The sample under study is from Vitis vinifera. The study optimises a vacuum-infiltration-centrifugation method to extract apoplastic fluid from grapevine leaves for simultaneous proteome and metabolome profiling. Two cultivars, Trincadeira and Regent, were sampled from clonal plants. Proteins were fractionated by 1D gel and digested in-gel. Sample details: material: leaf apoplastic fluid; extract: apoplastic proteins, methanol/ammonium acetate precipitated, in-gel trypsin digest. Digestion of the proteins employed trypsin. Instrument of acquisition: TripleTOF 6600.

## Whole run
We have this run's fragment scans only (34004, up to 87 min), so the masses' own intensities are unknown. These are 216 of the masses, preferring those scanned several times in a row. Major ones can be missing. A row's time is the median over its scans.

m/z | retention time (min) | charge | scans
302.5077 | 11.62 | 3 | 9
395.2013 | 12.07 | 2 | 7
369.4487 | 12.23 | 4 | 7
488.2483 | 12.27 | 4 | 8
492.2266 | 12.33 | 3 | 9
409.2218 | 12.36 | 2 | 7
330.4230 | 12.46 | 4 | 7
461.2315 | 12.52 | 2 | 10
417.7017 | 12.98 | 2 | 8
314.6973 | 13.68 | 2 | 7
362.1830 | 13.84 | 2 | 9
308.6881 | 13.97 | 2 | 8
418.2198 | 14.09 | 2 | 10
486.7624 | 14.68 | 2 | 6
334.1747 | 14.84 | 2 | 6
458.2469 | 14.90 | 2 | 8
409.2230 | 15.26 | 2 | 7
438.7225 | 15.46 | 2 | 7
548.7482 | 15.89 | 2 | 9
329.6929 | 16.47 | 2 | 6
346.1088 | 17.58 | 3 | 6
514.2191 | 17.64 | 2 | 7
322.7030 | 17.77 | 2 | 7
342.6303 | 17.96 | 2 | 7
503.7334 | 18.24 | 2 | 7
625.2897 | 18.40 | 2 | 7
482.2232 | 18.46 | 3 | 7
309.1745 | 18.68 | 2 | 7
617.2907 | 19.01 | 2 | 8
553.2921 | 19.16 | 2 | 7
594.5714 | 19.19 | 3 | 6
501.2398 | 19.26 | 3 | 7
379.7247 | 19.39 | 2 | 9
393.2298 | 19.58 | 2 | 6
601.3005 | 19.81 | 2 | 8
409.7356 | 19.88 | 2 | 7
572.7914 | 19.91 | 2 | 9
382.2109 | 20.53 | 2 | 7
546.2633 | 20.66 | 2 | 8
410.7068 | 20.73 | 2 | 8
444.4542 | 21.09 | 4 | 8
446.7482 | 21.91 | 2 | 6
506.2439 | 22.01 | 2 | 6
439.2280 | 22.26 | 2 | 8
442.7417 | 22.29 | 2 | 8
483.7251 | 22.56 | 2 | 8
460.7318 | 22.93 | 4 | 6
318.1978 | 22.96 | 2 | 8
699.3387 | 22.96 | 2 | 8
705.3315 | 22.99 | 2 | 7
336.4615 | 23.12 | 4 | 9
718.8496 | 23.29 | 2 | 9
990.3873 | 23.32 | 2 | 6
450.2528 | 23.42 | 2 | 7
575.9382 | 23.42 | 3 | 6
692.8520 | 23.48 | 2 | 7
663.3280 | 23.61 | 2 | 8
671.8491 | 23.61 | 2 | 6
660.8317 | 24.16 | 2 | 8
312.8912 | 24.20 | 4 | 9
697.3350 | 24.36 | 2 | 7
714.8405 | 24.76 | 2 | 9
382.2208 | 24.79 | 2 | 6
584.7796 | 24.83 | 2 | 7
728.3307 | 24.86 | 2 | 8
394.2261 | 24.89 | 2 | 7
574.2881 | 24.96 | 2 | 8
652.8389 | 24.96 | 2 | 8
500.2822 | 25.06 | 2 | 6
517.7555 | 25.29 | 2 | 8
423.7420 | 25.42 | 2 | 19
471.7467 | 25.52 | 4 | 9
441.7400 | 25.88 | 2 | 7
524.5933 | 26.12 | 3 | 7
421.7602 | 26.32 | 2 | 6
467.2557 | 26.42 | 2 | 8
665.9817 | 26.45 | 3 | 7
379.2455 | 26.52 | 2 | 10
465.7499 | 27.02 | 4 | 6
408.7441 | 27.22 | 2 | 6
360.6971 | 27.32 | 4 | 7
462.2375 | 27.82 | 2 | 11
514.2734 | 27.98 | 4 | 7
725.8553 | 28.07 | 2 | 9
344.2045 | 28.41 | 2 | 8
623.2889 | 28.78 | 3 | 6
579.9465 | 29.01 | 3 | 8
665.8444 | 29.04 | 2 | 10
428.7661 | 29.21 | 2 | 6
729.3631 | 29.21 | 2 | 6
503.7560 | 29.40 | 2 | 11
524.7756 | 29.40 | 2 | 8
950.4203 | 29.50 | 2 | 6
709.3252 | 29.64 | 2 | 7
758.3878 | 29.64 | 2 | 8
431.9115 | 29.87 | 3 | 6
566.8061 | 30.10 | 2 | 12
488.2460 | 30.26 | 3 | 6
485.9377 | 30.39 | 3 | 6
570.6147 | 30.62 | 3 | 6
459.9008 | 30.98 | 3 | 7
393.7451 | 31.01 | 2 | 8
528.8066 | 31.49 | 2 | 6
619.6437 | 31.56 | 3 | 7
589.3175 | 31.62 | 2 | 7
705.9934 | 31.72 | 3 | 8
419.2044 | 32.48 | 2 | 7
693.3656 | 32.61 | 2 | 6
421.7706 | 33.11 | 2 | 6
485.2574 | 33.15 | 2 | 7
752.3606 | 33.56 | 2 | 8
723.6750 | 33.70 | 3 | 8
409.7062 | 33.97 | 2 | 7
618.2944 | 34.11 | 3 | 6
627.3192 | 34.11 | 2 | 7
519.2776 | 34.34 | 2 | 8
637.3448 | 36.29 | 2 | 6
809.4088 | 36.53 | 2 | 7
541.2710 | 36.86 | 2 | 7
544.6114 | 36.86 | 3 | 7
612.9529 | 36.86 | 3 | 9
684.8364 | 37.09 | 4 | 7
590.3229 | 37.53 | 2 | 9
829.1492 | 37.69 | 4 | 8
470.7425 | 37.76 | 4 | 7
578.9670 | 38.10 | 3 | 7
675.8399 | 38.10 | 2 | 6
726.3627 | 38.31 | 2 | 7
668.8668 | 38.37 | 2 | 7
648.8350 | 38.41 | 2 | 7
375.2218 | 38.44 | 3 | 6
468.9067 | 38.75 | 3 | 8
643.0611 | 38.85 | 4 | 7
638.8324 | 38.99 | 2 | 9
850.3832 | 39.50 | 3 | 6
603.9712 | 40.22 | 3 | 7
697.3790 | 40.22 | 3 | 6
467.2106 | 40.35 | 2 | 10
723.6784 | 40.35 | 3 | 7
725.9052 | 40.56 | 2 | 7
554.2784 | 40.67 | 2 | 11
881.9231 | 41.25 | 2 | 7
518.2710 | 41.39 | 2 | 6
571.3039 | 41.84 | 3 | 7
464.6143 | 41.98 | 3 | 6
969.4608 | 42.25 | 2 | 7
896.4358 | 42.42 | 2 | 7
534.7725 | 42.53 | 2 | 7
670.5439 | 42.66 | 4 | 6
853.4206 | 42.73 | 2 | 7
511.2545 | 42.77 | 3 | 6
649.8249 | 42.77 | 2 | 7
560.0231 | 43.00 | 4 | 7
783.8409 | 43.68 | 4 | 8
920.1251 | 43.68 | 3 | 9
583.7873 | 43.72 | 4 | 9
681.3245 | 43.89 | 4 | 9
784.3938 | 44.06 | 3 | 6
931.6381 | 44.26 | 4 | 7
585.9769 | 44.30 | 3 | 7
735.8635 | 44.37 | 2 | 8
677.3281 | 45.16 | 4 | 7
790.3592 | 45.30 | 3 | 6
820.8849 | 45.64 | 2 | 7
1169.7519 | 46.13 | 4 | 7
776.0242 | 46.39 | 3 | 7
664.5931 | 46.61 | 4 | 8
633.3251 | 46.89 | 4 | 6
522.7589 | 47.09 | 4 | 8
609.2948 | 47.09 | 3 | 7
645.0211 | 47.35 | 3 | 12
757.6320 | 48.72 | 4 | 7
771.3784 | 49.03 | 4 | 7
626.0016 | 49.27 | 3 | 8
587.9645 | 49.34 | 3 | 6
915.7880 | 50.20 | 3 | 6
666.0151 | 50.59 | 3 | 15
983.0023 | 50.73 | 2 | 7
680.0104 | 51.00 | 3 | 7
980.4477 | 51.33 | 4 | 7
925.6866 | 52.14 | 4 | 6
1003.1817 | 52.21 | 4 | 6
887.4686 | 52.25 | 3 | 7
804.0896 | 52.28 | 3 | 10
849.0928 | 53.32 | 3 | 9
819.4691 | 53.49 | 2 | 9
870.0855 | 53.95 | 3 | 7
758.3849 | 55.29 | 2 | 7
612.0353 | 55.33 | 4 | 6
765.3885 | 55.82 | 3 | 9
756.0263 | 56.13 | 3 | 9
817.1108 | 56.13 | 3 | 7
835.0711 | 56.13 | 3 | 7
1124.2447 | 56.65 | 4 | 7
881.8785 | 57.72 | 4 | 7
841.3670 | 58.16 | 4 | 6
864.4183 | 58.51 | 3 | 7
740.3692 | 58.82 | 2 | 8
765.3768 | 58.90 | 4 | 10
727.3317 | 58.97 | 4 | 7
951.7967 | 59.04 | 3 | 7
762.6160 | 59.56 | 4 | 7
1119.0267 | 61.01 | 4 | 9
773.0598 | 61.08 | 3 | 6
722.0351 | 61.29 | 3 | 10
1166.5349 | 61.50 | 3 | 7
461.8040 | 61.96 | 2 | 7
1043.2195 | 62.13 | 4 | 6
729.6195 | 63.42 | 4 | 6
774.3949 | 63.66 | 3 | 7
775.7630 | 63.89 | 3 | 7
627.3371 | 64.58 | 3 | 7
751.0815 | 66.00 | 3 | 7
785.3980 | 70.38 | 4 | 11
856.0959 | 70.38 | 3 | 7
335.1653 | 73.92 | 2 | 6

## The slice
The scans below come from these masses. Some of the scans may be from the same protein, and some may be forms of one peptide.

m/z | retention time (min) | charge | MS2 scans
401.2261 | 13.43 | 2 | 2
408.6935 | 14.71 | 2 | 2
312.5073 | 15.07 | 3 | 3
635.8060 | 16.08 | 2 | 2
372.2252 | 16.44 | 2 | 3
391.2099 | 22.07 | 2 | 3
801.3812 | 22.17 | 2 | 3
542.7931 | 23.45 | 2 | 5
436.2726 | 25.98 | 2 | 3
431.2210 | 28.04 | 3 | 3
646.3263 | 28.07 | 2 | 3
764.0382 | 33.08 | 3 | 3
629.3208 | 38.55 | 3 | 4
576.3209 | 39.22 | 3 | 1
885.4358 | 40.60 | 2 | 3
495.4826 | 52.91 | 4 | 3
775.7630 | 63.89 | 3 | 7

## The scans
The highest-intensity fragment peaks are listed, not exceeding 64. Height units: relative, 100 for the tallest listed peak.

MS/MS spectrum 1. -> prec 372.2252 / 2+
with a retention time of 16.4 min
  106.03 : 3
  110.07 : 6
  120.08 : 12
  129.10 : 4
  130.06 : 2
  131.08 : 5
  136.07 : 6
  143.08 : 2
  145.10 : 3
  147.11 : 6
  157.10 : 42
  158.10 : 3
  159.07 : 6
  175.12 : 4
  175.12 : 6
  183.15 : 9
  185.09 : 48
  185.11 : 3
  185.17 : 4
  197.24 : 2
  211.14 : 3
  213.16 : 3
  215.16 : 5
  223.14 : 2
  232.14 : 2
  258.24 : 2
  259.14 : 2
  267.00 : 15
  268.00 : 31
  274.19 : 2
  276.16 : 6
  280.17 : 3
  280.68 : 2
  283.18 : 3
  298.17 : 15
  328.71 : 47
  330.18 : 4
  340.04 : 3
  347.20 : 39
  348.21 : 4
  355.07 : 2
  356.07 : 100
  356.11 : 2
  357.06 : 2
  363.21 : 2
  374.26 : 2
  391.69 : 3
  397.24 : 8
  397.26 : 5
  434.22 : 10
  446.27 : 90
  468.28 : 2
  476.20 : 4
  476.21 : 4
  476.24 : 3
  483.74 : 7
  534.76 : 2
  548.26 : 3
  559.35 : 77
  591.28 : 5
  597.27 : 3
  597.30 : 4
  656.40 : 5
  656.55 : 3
Fragment matches: a2 (157.10), a2 iso1 (158.10), y1 (175.12), internal-PI-CO (183.15), b2 (185.09), internal-IV-CO (185.17), internal-PI (211.14), internal-IV (213.16), y2-NH3 (259.14), y2 (276.16), b3 (298.17), y6++ (328.71), y3-NH3 (330.18), y3 (347.20), precursor-H2O++ (363.21), b4 (397.24), y4 (446.27), b5 (468.28), y5 (559.35), y6 (656.40)
Sequences that fit:
#1 SPIVATR (confidence 95%)
Source protein: Subtilisin-like protease SBT1.9 (VitviT2T_027547, A0ABY9DSD4)

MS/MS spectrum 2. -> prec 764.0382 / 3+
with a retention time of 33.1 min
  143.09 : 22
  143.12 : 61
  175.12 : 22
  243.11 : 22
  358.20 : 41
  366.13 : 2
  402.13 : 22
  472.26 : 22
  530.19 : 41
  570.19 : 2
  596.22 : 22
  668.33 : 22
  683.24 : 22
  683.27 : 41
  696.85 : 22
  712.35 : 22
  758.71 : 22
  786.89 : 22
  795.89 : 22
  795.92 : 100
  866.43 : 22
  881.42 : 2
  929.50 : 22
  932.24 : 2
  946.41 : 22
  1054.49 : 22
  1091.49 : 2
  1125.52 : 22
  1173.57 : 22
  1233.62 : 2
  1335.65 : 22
Fragment matches: y3 (358.20), y13++ (668.33), b7-NH3 (683.24), y16-H2O++ (786.89), y16++ (795.89), y8 (866.43), y10 (1054.49), y11 (1125.52), y13 (1335.65)
Sequences that fit:
#1 GIGDDNQPASPLAMGSGHINPNK (confidence 90%)
Source protein: Subtilisin-like protease SBT1.9 (VitviT2T_027547, A0ABY9DSD4)

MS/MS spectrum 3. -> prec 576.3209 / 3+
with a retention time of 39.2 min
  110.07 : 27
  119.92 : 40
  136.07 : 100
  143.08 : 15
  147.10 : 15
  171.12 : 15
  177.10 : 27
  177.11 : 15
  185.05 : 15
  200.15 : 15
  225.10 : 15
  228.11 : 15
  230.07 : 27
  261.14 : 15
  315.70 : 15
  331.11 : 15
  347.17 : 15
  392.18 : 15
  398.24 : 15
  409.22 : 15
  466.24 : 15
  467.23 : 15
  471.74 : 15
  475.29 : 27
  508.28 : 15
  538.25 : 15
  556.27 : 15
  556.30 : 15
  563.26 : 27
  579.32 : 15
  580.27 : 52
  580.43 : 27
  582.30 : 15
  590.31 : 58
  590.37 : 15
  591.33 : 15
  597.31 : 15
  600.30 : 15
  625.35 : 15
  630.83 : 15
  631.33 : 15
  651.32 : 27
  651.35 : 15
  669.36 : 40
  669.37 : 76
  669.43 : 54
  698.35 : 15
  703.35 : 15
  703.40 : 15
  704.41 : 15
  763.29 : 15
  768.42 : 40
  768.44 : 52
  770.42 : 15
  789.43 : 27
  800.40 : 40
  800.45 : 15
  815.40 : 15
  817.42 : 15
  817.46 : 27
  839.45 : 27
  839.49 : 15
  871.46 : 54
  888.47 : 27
Fragment matches: y7++ (409.22), b4-H2O (467.23), y9-NH3++ (471.74), y4 (475.29), b5 (556.30), y5 (590.31), b6-H2O (651.35), b6 (669.37), y6 (703.40), b7 (768.44), y7-NH3 (800.40), y7 (817.46), b8 (839.49), y8-NH3 (871.46), y8 (888.47)
Sequences that fit:
#1 FIHSALVAANLDSQIK (confidence 99%)
Source protein: glucan endo-1,3-beta-D-glucosidase (VitviT2T_000459, A0ABY9BCJ6)

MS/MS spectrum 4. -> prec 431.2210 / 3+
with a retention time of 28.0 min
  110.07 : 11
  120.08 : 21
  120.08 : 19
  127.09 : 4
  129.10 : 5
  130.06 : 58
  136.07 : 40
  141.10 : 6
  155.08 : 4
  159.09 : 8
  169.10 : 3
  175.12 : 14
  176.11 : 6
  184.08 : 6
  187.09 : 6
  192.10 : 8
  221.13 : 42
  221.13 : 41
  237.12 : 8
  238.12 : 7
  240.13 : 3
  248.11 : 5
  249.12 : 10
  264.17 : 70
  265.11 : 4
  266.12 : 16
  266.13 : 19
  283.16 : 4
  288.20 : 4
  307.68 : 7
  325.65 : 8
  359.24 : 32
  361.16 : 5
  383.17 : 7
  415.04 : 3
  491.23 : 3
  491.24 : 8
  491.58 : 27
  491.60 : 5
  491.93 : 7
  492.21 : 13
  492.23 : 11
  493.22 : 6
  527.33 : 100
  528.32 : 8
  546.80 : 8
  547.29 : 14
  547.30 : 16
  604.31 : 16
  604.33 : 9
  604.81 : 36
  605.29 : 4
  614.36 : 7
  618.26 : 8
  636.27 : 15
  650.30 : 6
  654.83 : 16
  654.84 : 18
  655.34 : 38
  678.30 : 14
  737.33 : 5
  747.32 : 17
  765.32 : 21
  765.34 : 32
Fragment matches: immonium H (110.07), immonium W (159.09), y1 (175.12), a3 (238.12), internal-PAA (240.13), b3-H2O (248.11), y5++ (264.17), b3 (266.13), y2 (288.20), y6++ (307.68), y3 (359.24), b7++ (383.17), b5 (492.21), b5 iso1 (493.22), y5 (527.33), y6 (614.36), a6 (650.30), b6 (678.30), a7 (737.33), b7-H2O (747.32), b7 (765.34)
Sequences that fit:
#1 GAHPEWSPAAIR (confidence 98%)
Source protein: Subtilisin-like protease SBT1.9 (VitviT2T_027547, A0ABY9DSD4)

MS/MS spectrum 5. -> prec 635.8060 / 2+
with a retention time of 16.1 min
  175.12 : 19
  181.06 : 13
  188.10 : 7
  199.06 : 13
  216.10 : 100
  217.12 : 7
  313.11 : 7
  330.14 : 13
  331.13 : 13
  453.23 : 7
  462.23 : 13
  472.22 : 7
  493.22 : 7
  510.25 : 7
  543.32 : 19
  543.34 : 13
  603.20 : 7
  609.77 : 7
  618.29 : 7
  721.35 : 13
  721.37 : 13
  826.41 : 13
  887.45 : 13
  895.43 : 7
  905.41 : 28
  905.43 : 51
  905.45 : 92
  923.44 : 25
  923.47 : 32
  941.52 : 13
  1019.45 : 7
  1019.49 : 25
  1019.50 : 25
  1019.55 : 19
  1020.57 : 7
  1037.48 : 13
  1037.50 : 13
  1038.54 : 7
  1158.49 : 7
Fragment matches: -
Sequences that fit: unknown

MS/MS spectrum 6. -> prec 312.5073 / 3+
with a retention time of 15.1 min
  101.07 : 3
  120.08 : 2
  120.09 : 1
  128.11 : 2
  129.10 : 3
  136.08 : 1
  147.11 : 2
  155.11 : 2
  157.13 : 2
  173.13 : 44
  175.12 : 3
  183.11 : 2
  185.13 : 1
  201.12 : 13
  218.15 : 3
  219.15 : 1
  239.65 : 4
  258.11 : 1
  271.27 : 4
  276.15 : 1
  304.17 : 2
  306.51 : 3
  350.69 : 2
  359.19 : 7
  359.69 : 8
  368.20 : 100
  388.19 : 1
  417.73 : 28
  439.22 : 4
Fragment matches: immonium Q (101.07), immonium F (120.08), a2 (173.13), y1 (175.12), b2-H2O (183.11), b2 (201.12), y3++ (239.65), internal-QE (258.11), y4++ (304.17), precursor-H2O+++ (306.51), y5-H2O++ (359.19), y5-NH3++ (359.69), y5++ (368.20), y6++ (417.73)
Sequences that fit:
#1 TVQEFRR (confidence 99%)
Source protein: Subtilisin-like protease SBT1.9 (VitviT2T_027547, A0ABY9DSD4)

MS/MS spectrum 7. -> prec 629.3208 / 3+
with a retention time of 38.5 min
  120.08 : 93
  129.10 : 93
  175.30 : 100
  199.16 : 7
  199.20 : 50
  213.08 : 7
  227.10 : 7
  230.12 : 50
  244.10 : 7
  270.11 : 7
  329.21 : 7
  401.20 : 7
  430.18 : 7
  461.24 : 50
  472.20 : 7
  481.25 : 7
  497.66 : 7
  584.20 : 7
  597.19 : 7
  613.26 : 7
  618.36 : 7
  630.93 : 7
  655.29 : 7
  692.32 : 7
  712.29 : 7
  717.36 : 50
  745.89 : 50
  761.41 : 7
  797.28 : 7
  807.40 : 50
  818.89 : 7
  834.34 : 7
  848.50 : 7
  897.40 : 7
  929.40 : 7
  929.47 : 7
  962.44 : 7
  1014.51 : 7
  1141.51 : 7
Fragment matches: -
Sequences that fit: no confident match

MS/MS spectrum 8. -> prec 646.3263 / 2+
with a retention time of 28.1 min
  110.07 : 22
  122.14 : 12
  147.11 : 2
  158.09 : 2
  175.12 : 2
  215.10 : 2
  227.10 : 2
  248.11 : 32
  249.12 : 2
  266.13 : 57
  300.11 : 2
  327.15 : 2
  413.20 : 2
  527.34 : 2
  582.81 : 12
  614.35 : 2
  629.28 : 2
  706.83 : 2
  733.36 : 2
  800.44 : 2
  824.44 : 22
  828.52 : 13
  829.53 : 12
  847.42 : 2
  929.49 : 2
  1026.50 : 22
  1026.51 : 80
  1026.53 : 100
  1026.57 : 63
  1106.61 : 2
Same neutral mass as scan 4, at another charge and at about the same time. Recurring here: that scan's b3, y1, y5 and y6.
Fragment matches: y1-NH3 (158.09), y1 (175.12), internal-PE (227.10), b3-H2O (248.11), b3 (266.13), y5 (527.34), y6 (614.35), y7 (800.44), y8 (929.49), y9 (1026.53)
Sequences that fit:
#1 GAHPEWSPAAIR (confidence 90%)
Source protein: Subtilisin-like protease SBT1.9 (VitviT2T_027547, A0ABY9DSD4)

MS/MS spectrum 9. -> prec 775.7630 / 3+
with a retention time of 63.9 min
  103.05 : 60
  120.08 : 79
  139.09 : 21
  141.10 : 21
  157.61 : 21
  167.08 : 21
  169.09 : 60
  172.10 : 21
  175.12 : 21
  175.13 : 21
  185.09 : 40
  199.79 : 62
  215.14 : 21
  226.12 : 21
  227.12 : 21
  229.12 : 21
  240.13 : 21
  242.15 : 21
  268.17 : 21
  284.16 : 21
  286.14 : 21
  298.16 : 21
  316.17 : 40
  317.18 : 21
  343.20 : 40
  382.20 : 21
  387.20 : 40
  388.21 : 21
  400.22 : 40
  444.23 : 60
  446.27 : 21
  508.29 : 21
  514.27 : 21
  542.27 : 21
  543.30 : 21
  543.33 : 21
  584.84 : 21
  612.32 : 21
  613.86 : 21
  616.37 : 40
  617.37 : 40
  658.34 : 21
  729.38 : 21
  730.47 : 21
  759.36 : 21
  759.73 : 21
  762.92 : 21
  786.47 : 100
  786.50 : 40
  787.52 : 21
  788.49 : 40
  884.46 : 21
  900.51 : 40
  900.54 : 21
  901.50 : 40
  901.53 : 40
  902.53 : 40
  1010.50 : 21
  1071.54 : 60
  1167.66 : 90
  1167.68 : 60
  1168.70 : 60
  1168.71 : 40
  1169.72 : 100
Fragment matches: -
Sequences that fit: no peptide assigned

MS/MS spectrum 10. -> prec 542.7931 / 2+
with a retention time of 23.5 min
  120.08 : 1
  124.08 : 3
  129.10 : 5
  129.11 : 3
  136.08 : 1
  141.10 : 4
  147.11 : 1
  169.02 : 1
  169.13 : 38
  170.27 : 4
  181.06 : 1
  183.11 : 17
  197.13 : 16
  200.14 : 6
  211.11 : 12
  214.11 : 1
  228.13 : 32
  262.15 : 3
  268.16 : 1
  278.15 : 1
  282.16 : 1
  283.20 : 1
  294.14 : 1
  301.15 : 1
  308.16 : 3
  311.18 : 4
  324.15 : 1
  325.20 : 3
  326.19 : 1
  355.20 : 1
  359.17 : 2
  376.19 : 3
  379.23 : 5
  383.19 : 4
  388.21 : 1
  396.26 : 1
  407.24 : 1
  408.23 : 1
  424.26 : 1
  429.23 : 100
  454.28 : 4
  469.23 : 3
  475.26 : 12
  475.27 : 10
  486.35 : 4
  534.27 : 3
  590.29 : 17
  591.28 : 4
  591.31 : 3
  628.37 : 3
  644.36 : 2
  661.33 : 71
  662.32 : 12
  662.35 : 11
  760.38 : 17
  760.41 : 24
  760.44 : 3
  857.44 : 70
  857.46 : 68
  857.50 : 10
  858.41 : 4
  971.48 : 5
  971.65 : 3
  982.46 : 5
Fragment matches: internal-PV-CO (169.13), internal-PV (197.13), a2 (200.14), b2-NH3 (211.11), internal-VN (214.11), b2 (228.13), y2 (262.15), internal-PVA (268.16), internal-VNS (301.15), b3-NH3 (308.16), internal-NPV (311.18), b3 (325.20), y3-NH3 (359.17), y3 (376.19), internal-PVAD (383.19), a4 (396.26), b4-NH3 (407.24), b4 (424.26), y8++ (429.23), y4 (475.26), precursor-NH3++ (534.27), y5 (590.29), y6 (661.33), y6 iso1 (662.32), y7 (760.41), y8 (857.44), y9 (971.48)
Sequences that fit:
#1 INPVADVNSR (confidence 99%)
Source protein: Subtilisin-like protease SBT1.9 (VitviT2T_027547, A0ABY9DSD4)

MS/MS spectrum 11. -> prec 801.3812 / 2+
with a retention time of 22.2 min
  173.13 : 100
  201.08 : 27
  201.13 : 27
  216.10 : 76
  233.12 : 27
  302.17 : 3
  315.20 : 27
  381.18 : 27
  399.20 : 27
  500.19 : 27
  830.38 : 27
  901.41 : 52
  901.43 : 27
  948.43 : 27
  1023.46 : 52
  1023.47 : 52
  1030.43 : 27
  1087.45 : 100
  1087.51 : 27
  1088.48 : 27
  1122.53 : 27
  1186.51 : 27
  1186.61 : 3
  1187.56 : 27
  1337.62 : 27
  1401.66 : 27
Fragment matches: a2 (173.13), b2 (201.13), internal-TN (216.10), b3 (302.17), b4-NH3 (399.20), y7 (830.38), y8 (901.41), y10-CH4SO (1023.46), y9 (1030.43), y10 (1087.45), y11-CH4SO (1122.53), y11 (1186.51), y13-CH4SO (1337.62), y13 (1401.66)
Sequences that fit:
#1 TVTNVGEAM(ox)STYNAK (confidence 99%)
Source protein: Subtilisin-like protease SBT1.9 (VitviT2T_027547, A0ABY9DSD4)

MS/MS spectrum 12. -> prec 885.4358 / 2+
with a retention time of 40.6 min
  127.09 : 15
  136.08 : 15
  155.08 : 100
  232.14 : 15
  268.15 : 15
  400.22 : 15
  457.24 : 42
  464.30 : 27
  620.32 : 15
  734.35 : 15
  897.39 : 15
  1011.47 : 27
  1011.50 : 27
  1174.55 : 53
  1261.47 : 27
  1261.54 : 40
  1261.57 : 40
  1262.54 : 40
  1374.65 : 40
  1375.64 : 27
Fragment matches: a2 (127.09), immonium Y (136.08), b2 (155.08), y2 (232.14), y4 (400.22), y5 (457.24), y6 (620.32), y7 (734.35), y8 (897.39), y9 (1011.47), y10 (1174.55), y11 (1261.57), y12 (1374.65), y12 iso1 (1375.64)
Sequences that fit:
#1 GPIQISYNYNYGPAGR (confidence 99%)
Source protein: Chitin-binding type-1 domain-containing protein (VIT_04s0008g00140, F6GZC5)

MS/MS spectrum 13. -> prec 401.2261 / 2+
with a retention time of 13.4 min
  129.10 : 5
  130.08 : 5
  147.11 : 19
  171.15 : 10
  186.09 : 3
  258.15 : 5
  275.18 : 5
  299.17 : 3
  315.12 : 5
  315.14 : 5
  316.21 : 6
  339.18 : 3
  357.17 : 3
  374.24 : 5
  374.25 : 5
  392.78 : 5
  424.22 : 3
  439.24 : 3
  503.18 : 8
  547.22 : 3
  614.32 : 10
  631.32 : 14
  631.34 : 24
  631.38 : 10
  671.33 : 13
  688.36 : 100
Fragment matches: y1-H2O (129.10), y1-NH3 (130.08), y1 (147.11), internal-GQ (186.09), y2-NH3 (258.15), y2 (275.18), b3 (299.17), internal-QEV (357.17), y3 (374.24), y5-NH3 (614.32), y5 (631.34), y6-NH3 (671.33), y6 (688.36)
Sequences that fit:
#1 IGQEVQK (confidence 95%)
Source protein: Sialidase domain-containing protein (VitviT2T_010526, A0ABY9C8M8)

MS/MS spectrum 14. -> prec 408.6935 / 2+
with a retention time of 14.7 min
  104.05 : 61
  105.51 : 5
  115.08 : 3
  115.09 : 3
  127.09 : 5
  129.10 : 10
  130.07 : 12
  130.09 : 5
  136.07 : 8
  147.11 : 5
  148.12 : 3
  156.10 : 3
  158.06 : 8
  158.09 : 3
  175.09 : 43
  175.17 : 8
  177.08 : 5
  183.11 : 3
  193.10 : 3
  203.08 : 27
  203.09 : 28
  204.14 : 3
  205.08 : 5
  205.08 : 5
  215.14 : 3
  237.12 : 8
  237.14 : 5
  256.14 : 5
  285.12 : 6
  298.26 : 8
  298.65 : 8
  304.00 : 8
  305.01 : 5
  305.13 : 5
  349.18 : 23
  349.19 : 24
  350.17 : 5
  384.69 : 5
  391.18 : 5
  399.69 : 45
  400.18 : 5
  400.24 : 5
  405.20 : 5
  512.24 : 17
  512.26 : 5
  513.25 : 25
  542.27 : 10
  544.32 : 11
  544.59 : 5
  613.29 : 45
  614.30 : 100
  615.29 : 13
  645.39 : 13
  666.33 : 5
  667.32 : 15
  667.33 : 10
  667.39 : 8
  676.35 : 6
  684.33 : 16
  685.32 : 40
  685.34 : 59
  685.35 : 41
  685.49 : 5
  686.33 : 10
Fragment matches: immonium M (104.05), immonium Y (136.07), y1-NH3 (158.09), a2 (175.09), b2 (203.08), y3 (349.19), y4 (512.24), y4 iso1 (513.25), y5 (613.29), y5 iso1 (614.30), y5 iso2 (615.29), y6 (684.33), y6 iso1 (685.34), y6 iso2 (686.33)
Sequences that fit:
#1 MATYSSR picked at isotope +1 (confidence 99%)
Source protein: Subtilisin-like protease SBT1.9 (VitviT2T_027547, A0ABY9DSD4)

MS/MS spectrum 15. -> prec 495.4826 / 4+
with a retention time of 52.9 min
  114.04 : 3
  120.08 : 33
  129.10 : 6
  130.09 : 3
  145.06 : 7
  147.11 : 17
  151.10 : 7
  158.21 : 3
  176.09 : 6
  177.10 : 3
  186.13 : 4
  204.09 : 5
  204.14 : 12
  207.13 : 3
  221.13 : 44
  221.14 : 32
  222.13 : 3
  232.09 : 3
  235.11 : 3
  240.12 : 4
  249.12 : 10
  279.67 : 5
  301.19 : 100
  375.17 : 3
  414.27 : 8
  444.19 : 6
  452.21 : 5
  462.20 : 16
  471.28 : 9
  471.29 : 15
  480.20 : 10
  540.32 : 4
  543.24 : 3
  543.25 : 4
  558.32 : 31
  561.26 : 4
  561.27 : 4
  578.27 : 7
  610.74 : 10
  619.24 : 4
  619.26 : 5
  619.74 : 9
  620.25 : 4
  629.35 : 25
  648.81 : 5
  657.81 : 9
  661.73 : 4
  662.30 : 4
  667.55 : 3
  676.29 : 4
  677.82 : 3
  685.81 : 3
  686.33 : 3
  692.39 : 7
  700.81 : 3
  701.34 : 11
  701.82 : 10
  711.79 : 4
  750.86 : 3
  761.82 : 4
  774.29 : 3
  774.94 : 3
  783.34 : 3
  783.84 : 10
Fragment matches: -
Sequences that fit: unknown

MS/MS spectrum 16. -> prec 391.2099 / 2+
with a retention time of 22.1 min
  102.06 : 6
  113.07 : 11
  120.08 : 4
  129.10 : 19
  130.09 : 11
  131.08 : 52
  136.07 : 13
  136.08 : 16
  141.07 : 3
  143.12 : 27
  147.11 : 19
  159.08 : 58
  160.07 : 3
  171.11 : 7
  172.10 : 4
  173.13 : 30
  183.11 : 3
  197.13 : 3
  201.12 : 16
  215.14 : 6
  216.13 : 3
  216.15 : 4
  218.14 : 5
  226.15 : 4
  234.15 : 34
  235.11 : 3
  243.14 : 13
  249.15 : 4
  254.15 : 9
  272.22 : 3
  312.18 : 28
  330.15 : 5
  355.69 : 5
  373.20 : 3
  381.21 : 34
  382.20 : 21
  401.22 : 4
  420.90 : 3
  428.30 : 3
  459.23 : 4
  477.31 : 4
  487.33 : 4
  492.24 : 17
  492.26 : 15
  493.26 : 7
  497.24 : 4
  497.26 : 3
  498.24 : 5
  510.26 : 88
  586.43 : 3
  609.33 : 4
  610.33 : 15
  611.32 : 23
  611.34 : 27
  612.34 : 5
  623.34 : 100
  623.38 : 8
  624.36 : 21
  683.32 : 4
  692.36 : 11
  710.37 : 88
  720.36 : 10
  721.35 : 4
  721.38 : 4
Fragment matches: immonium E (102.06), immonium F (120.08), y1-H2O (129.10), y1-NH3 (130.09), a2 (131.08), y1 (147.11), b2 (159.08), internal-SI-CO (173.13), internal-SI-H2O (183.11), internal-SI (201.12), internal-IE-CO (215.14), y2 (234.15), internal-FS (235.11), internal-IE (243.14), b3-H2O (254.15), y5++ (312.18), y6++ (355.69), y3 (381.21), precursor-H2O++ (382.20), y4-H2O (492.24), y4-H2O iso1 (493.26), y4 (510.26), y5 (623.34), y6-H2O (692.36), y6 (710.37)
Sequences that fit:
#1 ASIEFSK (confidence 95%)
Source protein: Subtilisin-like protease SBT1.9 (VitviT2T_027547, A0ABY9DSD4)

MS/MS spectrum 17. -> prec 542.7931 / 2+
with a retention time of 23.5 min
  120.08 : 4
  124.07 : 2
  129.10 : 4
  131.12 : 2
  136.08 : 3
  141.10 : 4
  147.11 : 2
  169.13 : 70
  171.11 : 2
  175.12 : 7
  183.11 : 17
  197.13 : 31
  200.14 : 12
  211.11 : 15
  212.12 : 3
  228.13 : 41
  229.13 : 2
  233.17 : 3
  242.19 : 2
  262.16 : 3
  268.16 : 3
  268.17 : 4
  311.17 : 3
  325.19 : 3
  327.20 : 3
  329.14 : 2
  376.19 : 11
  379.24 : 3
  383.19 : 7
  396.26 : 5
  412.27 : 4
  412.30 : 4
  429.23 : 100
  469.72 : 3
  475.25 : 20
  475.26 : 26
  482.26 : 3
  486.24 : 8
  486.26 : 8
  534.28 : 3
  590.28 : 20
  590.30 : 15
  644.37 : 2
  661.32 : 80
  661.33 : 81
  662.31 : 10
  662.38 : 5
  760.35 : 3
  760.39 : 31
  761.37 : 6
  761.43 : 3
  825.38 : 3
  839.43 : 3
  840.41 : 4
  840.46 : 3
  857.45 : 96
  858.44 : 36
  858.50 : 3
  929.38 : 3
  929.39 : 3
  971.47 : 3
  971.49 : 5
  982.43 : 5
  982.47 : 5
The same precursor as scan 10 and at about the same time. Shared peaks include that scan's y3, y4, y5, y6, y7, y8, y8++ and y9.
Fragment matches: internal-PV-CO (169.13), internal-VA (171.11), y1 (175.12), internal-PV (197.13), a2 (200.14), b2-NH3 (211.11), b2 (228.13), internal-PVA (268.17), internal-NPV (311.17), b3 (325.19), internal-DVN (329.14), y3 (376.19), internal-PVAD (383.19), y8++ (429.23), y4 (475.26), internal-PVADV (482.26), y9++ (486.24), precursor-NH3++ (534.28), y5 (590.30), y6 (661.33), y7 (760.39), y8-H2O (839.43), y8-NH3 (840.41), y8 (857.45), y8 iso1 (858.44), y9 (971.49)
Sequences that fit:
#1 INPVADVNSR (confidence 99%)
Source protein: Subtilisin-like protease SBT1.9 (VitviT2T_027547, A0ABY9DSD4)

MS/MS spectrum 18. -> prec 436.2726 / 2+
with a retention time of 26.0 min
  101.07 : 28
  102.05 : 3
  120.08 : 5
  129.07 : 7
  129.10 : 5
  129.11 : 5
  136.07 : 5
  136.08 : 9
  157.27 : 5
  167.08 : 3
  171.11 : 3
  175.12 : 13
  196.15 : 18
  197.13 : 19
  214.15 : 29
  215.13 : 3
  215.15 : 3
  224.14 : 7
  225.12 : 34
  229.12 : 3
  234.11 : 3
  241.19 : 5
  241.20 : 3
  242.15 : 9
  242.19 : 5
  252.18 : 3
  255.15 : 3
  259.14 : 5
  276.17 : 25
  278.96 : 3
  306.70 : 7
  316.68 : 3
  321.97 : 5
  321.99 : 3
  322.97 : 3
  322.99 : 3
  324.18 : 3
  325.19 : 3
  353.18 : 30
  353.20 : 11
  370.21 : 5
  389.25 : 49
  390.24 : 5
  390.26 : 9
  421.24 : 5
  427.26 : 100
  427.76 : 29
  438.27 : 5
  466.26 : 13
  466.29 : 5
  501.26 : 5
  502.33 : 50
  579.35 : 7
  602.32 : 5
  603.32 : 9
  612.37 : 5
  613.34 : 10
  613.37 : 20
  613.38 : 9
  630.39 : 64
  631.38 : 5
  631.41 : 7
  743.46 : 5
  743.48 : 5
Fragment matches: a1 (101.07), immonium R (129.11), y1 (175.12), a2 (214.15), b2-H2O (224.14), b2-NH3 (225.12), b2 (242.15), y2-NH3 (259.14), y2 (276.17), y5-H2O++ (306.70), b3-NH3 (353.18), b3 (370.21), y3 (389.25), y3 iso1 (390.26), precursor-H2O++ (427.26), precursor-NH3++ (427.76), b4-NH3 (466.26), y4 (502.33), b5-NH3 (579.35), y5-NH3 (613.37), y5 (630.39), y5 iso1 (631.41), y6 (743.48)
Sequences that fit:
#1 QIQIITR (confidence 95%)
Source protein: Subtilisin-like protease SBT1.9 (VitviT2T_027547, A0ABY9DSD4)

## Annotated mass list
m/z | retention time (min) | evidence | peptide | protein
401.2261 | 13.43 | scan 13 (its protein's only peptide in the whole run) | IGQEVQK | Sialidase domain-containing protein (A0ABY9C8M8) (rests on one peptide)
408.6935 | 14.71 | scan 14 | MATYSSR picked at isotope +1 | Subtilisin-like protease SBT1.9 (A0ABY9DSD4)
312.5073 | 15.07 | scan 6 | TVQEFRR | Subtilisin-like protease SBT1.9 (A0ABY9DSD4)
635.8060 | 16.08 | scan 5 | no label | -
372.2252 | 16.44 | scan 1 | SPIVATR | Subtilisin-like protease SBT1.9 (A0ABY9DSD4)
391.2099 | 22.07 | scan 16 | ASIEFSK | Subtilisin-like protease SBT1.9 (A0ABY9DSD4)
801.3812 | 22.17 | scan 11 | TVTNVGEAM(ox)STYNAK | Subtilisin-like protease SBT1.9 (A0ABY9DSD4)
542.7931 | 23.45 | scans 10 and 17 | INPVADVNSR | Subtilisin-like protease SBT1.9 (A0ABY9DSD4)
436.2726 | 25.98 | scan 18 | QIQIITR | Subtilisin-like protease SBT1.9 (A0ABY9DSD4)
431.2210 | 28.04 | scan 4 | GAHPEWSPAAIR | Subtilisin-like protease SBT1.9 (A0ABY9DSD4)
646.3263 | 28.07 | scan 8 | GAHPEWSPAAIR | Subtilisin-like protease SBT1.9 (A0ABY9DSD4)
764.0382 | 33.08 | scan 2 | GIGDDNQPASPLAMGSGHINPNK | Subtilisin-like protease SBT1.9 (A0ABY9DSD4)
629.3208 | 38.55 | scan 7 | no label | -
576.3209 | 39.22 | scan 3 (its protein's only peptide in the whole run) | FIHSALVAANLDSQIK | glucan endo-1,3-beta-D-glucosidase (A0ABY9BCJ6) (rests on one peptide)
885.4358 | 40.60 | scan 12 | GPIQISYNYNYGPAGR | Chitin-binding type-1 domain-containing protein (F6GZC5)
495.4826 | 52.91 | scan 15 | no label | -
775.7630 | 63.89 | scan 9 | no label | -

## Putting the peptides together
- Scans 1, 2, 4, 6, 8, 10, 11, 14, 16, 17 and 18: 9 peptides of Subtilisin-like protease SBT1.9 (VitviT2T_027547, A0ABY9DSD4). These scans cover residues 463-469, 480-486, 514-523, 551-562, 581-603, 631-637, 670-691 and 750-756 of its 762 residues.